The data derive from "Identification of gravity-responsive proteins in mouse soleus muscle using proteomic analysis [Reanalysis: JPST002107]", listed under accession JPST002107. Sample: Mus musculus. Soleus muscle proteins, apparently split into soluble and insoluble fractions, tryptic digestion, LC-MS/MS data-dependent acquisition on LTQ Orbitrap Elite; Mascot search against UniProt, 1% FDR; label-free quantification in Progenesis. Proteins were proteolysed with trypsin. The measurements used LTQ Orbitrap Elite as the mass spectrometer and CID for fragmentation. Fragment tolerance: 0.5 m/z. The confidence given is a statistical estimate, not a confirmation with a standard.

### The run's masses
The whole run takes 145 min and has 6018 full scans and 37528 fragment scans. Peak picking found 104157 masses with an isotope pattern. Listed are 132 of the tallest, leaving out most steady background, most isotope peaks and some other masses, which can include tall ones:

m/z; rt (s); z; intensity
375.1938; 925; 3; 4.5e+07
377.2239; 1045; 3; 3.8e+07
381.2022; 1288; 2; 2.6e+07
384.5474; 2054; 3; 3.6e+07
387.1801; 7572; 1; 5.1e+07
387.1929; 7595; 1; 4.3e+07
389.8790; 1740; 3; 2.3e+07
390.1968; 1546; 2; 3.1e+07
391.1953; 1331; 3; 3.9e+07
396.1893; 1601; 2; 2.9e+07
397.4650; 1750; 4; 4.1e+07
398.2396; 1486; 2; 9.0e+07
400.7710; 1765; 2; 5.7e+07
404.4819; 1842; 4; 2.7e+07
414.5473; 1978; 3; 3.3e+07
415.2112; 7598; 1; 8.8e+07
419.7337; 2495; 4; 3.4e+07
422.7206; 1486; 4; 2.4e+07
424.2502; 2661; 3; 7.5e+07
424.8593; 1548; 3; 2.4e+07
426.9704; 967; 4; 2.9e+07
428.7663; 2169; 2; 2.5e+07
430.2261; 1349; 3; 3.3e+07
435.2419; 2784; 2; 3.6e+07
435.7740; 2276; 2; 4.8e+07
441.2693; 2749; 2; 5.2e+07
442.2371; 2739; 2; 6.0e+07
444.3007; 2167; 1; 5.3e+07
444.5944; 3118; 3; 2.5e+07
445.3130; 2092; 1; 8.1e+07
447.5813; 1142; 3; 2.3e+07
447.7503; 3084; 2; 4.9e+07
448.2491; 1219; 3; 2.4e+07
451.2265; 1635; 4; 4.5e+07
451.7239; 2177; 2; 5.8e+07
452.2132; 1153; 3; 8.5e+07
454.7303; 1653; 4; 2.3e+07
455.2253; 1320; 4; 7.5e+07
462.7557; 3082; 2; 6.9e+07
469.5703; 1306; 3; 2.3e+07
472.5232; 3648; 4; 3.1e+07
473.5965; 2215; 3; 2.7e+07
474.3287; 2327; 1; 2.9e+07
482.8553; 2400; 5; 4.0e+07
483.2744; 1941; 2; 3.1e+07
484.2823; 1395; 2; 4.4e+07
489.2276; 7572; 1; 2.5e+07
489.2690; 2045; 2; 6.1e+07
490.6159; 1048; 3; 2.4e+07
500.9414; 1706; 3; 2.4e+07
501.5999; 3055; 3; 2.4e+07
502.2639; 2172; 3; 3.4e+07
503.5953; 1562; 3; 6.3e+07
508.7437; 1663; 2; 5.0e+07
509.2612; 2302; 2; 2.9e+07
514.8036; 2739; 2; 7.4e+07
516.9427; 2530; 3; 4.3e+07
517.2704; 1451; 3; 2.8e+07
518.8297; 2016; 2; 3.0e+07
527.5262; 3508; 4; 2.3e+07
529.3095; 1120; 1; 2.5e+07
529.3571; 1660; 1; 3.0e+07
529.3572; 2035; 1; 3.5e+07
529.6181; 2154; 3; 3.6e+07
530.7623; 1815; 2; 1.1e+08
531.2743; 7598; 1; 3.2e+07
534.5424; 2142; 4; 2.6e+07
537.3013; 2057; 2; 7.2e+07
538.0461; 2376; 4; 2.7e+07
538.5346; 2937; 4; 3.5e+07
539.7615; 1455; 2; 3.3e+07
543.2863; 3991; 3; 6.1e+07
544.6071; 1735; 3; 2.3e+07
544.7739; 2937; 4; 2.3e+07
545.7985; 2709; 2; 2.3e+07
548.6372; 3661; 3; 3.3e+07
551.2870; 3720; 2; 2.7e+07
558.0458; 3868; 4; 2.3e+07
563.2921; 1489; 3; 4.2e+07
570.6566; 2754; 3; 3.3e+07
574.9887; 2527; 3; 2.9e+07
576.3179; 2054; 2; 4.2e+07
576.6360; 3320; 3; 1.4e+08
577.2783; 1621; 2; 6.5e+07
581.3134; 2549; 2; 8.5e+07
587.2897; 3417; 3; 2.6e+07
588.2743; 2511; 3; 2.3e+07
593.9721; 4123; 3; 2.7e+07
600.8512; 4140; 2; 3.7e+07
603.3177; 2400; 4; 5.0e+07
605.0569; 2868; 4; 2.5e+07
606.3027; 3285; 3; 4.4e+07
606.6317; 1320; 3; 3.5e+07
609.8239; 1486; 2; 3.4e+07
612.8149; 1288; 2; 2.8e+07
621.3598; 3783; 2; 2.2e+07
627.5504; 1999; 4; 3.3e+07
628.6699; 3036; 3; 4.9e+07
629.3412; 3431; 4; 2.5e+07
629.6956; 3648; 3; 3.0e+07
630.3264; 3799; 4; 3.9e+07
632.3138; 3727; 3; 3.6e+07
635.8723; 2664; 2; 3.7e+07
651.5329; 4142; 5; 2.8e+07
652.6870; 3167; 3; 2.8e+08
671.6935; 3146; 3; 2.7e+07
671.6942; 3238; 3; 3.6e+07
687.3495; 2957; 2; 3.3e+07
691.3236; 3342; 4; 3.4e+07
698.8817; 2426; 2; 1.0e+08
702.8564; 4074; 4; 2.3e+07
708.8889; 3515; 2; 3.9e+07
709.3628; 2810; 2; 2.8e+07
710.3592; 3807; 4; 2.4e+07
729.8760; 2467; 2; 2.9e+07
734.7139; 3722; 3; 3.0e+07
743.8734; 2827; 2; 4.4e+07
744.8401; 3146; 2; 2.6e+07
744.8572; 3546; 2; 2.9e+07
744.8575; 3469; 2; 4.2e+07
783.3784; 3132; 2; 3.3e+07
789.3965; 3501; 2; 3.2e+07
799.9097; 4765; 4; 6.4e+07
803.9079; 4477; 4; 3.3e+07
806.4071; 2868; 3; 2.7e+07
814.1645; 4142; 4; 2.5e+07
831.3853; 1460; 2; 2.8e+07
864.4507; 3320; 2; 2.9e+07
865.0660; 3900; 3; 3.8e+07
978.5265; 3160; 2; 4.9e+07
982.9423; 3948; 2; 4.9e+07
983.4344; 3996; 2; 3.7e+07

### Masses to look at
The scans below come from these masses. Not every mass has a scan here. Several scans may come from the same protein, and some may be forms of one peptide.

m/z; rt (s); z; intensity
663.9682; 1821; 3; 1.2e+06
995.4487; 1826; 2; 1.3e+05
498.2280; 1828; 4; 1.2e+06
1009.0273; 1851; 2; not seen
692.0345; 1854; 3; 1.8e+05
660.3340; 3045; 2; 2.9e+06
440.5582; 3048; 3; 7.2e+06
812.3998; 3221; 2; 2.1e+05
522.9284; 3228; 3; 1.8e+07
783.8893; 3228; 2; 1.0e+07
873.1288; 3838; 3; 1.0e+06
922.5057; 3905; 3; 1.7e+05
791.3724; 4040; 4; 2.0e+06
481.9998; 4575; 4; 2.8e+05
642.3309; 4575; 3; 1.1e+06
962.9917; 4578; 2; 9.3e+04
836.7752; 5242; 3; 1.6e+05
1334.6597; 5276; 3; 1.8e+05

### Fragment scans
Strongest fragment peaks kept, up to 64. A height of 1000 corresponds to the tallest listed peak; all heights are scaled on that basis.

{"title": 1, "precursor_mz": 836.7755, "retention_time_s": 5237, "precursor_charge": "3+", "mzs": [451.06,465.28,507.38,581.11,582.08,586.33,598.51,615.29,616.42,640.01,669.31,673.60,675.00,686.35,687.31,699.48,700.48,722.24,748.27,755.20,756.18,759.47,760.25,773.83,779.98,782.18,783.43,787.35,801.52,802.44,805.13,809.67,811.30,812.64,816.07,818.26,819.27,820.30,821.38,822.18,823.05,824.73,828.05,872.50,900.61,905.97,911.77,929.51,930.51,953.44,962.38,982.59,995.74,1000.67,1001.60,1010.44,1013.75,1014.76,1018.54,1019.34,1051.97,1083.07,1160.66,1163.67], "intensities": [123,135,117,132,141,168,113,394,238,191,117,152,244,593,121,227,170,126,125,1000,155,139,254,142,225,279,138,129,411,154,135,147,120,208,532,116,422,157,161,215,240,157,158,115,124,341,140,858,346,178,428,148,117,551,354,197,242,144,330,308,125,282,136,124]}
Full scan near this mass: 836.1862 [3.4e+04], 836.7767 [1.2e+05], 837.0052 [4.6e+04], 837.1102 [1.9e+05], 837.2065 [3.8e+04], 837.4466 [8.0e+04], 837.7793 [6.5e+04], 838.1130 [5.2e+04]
Labelled peaks: [(451.06, "b8^2"), (507.38, "b9^2"), (581.11, "b10^2"), (586.33, "b5"), (615.29, "y6"), (673.60, "b12^2"), (675.00, "y14^2"), (686.35, "y7"), (687.31, "y7 13C"), (699.48, "b6"), (755.20, "b13^2"), (801.52, "y8"), (802.44, "y8 13C"), (805.13, "y16^2"), (819.27, "b15^2"), (872.50, "y9"), (900.61, "b8"), (929.51, "y10"), (930.51, "y10 13C"), (962.38, "y19^2"), (1000.67, "y11"), (1001.60, "y11 13C"), (1013.75, "b9"), (1014.76, "b9 13C"), (1018.54, "y20^2"), (1160.66, "b10"), (1163.67, "y12")]
Rank 1: (cam)-SSLKLLSNLFANYAGADAPADKGK, probability 0.50; or SSLK(cam)LLSNLFANYAGADAPADKGK, probability 0.15
The site of the modification is ambiguous.

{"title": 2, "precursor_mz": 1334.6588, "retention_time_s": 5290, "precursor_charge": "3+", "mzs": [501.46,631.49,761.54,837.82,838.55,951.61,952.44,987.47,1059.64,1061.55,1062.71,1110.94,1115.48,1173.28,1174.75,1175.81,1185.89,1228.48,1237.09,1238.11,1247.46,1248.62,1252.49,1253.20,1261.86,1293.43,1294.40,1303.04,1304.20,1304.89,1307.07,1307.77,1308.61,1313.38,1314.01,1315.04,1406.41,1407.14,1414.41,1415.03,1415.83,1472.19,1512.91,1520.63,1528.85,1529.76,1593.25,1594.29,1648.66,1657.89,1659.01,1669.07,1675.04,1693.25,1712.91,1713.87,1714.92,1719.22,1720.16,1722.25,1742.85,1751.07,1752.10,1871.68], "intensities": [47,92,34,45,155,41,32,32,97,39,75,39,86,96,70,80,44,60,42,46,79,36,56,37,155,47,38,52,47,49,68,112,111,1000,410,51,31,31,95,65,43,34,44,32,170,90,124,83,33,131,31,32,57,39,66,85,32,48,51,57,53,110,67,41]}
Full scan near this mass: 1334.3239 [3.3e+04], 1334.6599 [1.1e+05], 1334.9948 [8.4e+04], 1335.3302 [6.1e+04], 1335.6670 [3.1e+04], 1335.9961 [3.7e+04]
Labelled peaks: [(501.46, "y4"), (631.49, "y10^2"), (1059.64, "b9 or y18^2"), (1061.55, "y8"), (1173.28, "y20^2"), (1174.75, "b10"), (1237.09, "y21^2"), (1261.86, "y10"), (1313.38, "b23^2"), (1406.41, "b25^2"), (1414.41, "y24^2"), (1528.85, "b13 or y26^2"), (1593.25, "y27^2"), (1675.04, "y14"), (1751.07, "b30^2"), (1871.68, "b32^2")]
Rank 1: M(ox)VSLLQEKNDLQLQVQAEQDNLADAEERC(cam)DQLIK via the M+1 peak, probability 0.30; or M(ox)VSLLQEKNDLQ(deam)LQVQAEQDNLADAEERC(cam)DQLIK, probability 0.15; or M(ox)VSLLQEKN(deam)DLQLQVQAEQDNLADAEERC(cam)DQLIK, probability 0.15; or M(ox)VSLLQEKNDLQLQVQAEQ(deam)DNLADAEERC(cam)DQLIK, probability 0.05

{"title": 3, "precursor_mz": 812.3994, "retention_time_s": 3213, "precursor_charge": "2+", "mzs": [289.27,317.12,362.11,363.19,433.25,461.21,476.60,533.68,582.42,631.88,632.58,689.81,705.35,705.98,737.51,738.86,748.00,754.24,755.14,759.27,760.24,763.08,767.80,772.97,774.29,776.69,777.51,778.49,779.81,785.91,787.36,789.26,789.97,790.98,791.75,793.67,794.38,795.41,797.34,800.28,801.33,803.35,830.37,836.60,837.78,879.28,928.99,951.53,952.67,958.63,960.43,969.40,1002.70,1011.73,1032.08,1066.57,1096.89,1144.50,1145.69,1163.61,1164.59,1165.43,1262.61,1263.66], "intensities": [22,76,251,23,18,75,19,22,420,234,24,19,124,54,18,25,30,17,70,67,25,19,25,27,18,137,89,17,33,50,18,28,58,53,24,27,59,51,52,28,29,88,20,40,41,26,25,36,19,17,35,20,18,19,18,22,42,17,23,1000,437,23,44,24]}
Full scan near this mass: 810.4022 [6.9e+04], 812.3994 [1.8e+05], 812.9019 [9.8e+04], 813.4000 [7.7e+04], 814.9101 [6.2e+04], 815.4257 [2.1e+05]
Labelled peaks: [(362.11, "b3"), (363.19, "b3 13C"), (461.21, "b4"), (582.42, "y9^2"), (631.88, "y10^2"), (705.35, "y11^2"), (803.35, "precursor-H2O^2"), (836.60, "y6"), (951.53, "y7"), (952.67, "y7 13C"), (1066.57, "y8"), (1163.61, "y9"), (1164.59, "y9 13C"), (1262.61, "y10"), (1263.66, "y10 13C")]
Rank 1: DVFVPDDK(cam)EEFVK, probability 0.40; or DVFVPDDKE(cam)EFVK, probability 0.15; or DVFVPDDKEE(cam)FVK, probability 0.10; or DVFVPDD(cam)KEEFVK, probability 0.05
The site of the modification is ambiguous.

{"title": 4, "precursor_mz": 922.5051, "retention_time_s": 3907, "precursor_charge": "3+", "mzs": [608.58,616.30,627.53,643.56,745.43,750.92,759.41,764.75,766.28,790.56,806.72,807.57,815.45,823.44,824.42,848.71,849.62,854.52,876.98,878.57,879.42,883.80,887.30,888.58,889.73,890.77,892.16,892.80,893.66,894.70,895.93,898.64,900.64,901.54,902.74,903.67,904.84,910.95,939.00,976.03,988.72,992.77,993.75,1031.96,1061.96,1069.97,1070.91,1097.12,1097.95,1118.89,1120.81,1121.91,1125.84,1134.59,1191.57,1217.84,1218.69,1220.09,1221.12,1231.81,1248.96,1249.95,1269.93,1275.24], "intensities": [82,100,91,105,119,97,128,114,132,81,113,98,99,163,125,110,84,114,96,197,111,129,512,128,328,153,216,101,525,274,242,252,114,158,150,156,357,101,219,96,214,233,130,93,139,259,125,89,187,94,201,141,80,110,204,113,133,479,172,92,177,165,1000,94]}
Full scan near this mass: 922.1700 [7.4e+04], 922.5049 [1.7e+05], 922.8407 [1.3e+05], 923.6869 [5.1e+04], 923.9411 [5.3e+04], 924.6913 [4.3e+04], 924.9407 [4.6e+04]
Labelled peaks: [(627.53, "b6"), (643.56, "y7"), (790.56, "b7"), (806.72, "y8"), (887.30, "b16^2"), (888.58, "y17^2"), (889.73, "b8 or y25^3"), (893.66, "y9"), (894.70, "y9 13C"), (988.72, "y19^2"), (992.77, "y10"), (993.75, "y10 13C"), (1097.95, "b20^2"), (1120.81, "y11"), (1121.91, "y11 13C"), (1220.09, "y23^2"), (1231.81, "y12-NH3"), (1248.96, "y12"), (1249.95, "y12 13C"), (1269.93, "y24^2")]
Rank 1: VKVGNEYVTKGQN(deam)VQQVSYAIGALAK, probability 0.50; or VKVGNEYVTKGQ(deam)NVQQVSYAIGALAK, probability 0.35
The site of the modification is ambiguous.

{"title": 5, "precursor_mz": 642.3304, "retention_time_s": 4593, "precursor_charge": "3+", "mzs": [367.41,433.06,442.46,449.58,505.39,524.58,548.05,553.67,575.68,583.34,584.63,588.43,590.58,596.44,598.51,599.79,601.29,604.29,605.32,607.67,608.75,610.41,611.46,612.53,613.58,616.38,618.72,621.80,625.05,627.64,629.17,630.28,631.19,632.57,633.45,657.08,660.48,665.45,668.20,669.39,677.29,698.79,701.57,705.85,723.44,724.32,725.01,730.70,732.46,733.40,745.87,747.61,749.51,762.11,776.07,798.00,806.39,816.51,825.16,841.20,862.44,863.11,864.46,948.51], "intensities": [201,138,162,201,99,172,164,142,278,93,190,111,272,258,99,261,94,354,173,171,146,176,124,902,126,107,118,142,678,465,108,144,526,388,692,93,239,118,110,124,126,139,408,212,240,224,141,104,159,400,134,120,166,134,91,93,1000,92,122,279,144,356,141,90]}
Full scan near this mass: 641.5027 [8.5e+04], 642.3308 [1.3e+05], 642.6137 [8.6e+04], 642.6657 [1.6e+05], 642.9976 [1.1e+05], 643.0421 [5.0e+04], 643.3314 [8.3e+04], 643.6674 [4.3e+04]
Labelled peaks: [(553.67, "y10^2"), (596.44, "y5"), (604.29, "y11^2"), (660.48, "y12^2"), (665.45, "b12^2"), (701.57, "b6-H2O"), (733.40, "y6"), (806.39, "y14^2"), (864.46, "y7"), (948.51, "b9")]
Rank 1: NSIYKLTGAIMHFGNMK, probability 0.99

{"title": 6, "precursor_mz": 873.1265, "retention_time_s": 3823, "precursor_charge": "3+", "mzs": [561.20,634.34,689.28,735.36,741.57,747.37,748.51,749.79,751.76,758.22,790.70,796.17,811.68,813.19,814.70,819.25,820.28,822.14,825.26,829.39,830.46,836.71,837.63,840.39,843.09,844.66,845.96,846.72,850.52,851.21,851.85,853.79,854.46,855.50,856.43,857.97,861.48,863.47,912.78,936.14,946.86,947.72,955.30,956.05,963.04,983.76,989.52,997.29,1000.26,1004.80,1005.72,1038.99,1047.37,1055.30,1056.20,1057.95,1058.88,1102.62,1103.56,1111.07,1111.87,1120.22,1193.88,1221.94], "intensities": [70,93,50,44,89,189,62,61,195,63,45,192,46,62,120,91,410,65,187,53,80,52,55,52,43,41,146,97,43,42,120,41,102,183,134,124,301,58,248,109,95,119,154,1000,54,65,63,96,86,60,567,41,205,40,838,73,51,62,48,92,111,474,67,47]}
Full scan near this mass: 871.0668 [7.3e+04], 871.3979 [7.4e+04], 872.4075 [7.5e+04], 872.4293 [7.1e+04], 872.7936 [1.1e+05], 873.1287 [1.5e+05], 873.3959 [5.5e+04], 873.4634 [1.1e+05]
Labelled peaks: [(634.34, "y5"), (689.28, "b7-H2O"), (747.37, "y6"), (748.51, "y6 13C"), (751.76, "y12^2"), (796.17, "y20^3"), (820.28, "y13^2"), (825.26, "y21^3"), (854.46, "y22^3"), (912.78, "y15^2"), (936.14, "b17^2"), (956.05, "y16^2"), (989.52, "y8"), (1005.72, "y17^2"), (1056.20, "y18^2"), (1102.62, "y9"), (1103.56, "y9 13C"), (1120.22, "y19^2"), (1193.88, "y20^2")]
Rank 1: GSSFQTVSALHREN(deam)LNKLMTNLR, probability 0.80; or GSSFQTVSALHR(cit)ENLNKLMTNLR, probability 0.05
The site of the modification is ambiguous.

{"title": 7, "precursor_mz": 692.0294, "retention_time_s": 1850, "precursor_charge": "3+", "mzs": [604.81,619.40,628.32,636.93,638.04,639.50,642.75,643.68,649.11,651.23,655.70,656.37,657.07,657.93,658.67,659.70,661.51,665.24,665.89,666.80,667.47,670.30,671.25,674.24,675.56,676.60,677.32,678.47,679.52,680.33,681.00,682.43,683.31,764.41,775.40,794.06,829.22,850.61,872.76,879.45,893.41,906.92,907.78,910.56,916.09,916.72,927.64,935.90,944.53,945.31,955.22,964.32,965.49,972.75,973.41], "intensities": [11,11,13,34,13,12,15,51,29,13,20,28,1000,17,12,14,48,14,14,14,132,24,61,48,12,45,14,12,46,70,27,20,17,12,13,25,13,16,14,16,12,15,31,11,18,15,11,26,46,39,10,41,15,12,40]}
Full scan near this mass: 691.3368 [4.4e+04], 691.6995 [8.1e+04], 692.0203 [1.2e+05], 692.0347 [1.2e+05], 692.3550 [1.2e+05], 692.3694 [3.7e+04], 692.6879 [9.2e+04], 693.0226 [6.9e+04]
Labelled peaks: [(794.06, "b14^2"), (944.53, "y17^2")]
Rank 1: K(cm)GSSFQTVSALHRENLNK, probability 0.35

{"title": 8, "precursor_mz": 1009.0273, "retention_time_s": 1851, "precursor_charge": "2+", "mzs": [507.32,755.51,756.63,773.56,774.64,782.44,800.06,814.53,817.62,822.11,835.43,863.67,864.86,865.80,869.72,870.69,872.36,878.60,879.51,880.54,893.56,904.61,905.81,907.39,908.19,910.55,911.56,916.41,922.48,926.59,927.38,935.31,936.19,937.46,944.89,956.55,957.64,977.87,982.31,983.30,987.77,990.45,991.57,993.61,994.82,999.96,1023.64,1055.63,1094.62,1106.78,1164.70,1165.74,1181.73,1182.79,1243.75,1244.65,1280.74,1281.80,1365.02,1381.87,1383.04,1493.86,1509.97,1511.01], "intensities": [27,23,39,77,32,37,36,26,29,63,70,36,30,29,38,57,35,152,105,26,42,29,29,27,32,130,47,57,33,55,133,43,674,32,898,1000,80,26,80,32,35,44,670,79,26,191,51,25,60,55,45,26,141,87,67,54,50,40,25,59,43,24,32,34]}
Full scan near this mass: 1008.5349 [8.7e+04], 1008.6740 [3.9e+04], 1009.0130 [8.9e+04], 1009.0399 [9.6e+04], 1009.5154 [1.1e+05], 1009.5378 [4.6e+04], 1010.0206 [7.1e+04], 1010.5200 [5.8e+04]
Labelled peaks: [(507.32, "b5"), (817.62, "b8-H2O"), (835.43, "b8"), (878.60, "b16^2"), (893.56, "y7-H2O"), (904.61, "b9-H2O"), (922.48, "b9"), (936.19, "b17^2 or y17-H2O^2"), (944.89, "y17^2"), (993.61, "b10"), (999.96, "precursor-H2O^2"), (1106.78, "b11"), (1164.70, "y10-H2O"), (1243.75, "b12"), (1244.65, "b12 13C"), (1381.87, "b13-H2O"), (1383.04, "b13-H2O 13C"), (1493.86, "y13-NH3")]
Rank 1: KGSSFQTVSALHRENLN(deam)K, probability 0.55; or KGSSFQTVSALHRENLNK via the M+1 peak, probability 0.30; or KGSSFQTVSALHREN(deam)LNK, probability 0.10

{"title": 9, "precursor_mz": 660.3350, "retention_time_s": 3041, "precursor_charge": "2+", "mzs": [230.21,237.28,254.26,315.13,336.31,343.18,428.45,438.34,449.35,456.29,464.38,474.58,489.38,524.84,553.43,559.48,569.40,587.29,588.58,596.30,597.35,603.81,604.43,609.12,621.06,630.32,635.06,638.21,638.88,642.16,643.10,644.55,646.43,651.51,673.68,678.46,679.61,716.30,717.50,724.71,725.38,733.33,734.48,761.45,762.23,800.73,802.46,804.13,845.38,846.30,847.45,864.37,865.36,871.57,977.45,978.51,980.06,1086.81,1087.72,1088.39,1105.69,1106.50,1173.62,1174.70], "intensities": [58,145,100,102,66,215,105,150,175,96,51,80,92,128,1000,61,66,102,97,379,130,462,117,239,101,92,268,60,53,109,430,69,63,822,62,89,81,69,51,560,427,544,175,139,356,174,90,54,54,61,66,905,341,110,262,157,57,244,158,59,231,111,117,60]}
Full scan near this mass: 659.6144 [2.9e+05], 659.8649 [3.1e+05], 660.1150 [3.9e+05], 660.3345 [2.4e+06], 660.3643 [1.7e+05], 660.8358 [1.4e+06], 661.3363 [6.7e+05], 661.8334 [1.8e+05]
Against scan 5, this peptide measures about 605.31 Da lighter. Recurring here: that scan's y5, y6, y7, y10^2 and y11^2. Shifted by that mass: that scan's b9 to 343.18 (b4 here).
Labelled peaks: [(254.26, "b3-H2O"), (315.13, "a4"), (343.18, "b4"), (438.34, "b5-H2O"), (449.35, "y4"), (456.29, "b5"), (489.38, "y8^2"), (524.84, "y9^2"), (553.43, "y10^2"), (569.40, "b6-H2O"), (587.29, "b6"), (596.30, "y5"), (597.35, "y5 13C"), (603.81, "y11^2"), (651.51, "precursor-H2O^2"), (716.30, "y6-NH3"), (733.33, "y6"), (734.48, "y6 13C"), (846.30, "y7-H2O"), (847.45, "y7-NH3"), (864.37, "y7"), (865.36, "y7 13C"), (871.57, "b8"), (977.45, "y8"), (978.51, "y8 13C"), (1173.62, "b11"), (1174.70, "b11 13C")]
Rank 1: LTGAIMHFGNMK, probability 0.99

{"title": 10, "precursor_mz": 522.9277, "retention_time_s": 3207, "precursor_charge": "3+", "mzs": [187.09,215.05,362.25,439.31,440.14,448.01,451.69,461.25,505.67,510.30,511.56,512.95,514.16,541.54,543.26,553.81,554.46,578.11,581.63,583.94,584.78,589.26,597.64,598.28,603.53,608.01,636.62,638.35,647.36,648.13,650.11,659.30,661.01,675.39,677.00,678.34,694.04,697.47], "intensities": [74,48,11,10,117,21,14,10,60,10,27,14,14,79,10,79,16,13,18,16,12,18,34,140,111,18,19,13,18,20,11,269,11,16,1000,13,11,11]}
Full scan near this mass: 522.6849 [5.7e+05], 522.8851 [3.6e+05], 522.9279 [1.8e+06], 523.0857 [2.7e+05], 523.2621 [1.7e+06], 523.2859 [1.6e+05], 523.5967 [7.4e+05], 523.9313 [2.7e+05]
Labelled peaks: [(187.09, "a2"), (215.05, "b2"), (448.01, "y7^2"), (505.67, "y8^2"), (553.81, "y9^2"), (603.53, "y10^2"), (677.00, "y11^2")]
Rank 1: DVFVPDDKEEFVK, probability 0.99

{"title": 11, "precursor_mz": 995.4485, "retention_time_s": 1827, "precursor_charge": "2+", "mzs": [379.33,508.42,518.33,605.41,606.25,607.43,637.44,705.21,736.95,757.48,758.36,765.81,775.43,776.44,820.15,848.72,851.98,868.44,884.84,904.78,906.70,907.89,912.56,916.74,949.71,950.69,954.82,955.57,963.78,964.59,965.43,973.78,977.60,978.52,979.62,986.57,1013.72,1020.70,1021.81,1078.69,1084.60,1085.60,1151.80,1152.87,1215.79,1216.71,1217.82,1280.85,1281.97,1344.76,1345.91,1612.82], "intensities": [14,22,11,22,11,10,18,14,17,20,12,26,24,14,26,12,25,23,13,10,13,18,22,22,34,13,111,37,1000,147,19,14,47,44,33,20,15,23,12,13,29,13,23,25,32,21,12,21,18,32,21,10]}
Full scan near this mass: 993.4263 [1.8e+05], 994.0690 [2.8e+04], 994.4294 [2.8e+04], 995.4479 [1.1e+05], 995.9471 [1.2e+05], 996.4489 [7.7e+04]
Labelled peaks: [(379.33, "y3"), (508.42, "y4"), (518.33, "b5"), (637.44, "y5"), (757.48, "b7-H2O"), (758.36, "b7-H2O 13C"), (775.43, "b7"), (776.44, "b7 13C"), (851.98, "y14^2"), (912.56, "y7"), (916.74, "y15^2"), (977.60, "b9"), (986.57, "precursor-H2O^2"), (1084.60, "y9"), (1085.60, "y9 13C"), (1215.79, "y10"), (1216.71, "y10 13C"), (1344.76, "y11"), (1345.91, "y11 13C")]
Rank 1: SAETEKEMATM(ox)KEEFGR, probability 0.99

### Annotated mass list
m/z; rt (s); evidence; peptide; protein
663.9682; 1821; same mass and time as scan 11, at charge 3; SAETEKEMATM(ox)KEEFGR; Myh7
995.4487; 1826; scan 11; SAETEKEMATM(ox)KEEFGR; Myh7
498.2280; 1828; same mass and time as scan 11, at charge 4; SAETEKEMATM(ox)KEEFGR; Myh7
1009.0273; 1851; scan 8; KGSSFQTVSALHRENLN(deam)K (modification uncertain); Myh7 (or a close relative)
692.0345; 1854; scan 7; K(cm)GSSFQTVSALHRENLNK (only a guess); Myh7 (or a close relative), if the peptide is right
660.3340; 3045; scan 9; LTGAIMHFGNMK; Myh7
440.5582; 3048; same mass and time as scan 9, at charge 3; LTGAIMHFGNMK; Myh7
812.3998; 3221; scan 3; DVFVPDDK(cam)EEFVK (only a guess); Myh7, if the peptide is right
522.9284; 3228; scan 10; DVFVPDDKEEFVK; Myh7
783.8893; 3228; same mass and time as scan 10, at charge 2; DVFVPDDKEEFVK; Myh7
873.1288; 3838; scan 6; GSSFQTVSALHREN(deam)LNKLMTNLR (site uncertain); Myh7
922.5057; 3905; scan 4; VKVGNEYVTKGQN(deam)VQQVSYAIGALAK (site uncertain); Myh7
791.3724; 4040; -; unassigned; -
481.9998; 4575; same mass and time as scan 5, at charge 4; NSIYKLTGAIMHFGNMK; Myh7
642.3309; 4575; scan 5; NSIYKLTGAIMHFGNMK; Myh7
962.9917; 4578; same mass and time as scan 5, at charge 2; NSIYKLTGAIMHFGNMK; Myh7
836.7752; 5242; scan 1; (cam)-SSLKLLSNLFANYAGADAPADKGK (uncertain); Myh7, if the peptide is right
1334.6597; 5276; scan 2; M(ox)VSLLQEKNDLQLQVQAEQDNLADAEERC(cam)DQLIK via the M+1 peak (only a guess); Myh7, if the peptide is right

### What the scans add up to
- Scans 4, 5, 6, 8, 9, 10 and 11: 7 peptides of Myosin-7 (Myh7, Q91Z83). These scans cover residues 36-48, 347-363, 404-429, 640-663 and 842-858 of its 1935 residues. 1 of the peptides could also come from a close relative. Scans 1, 2, 3 and 7 may belong here too.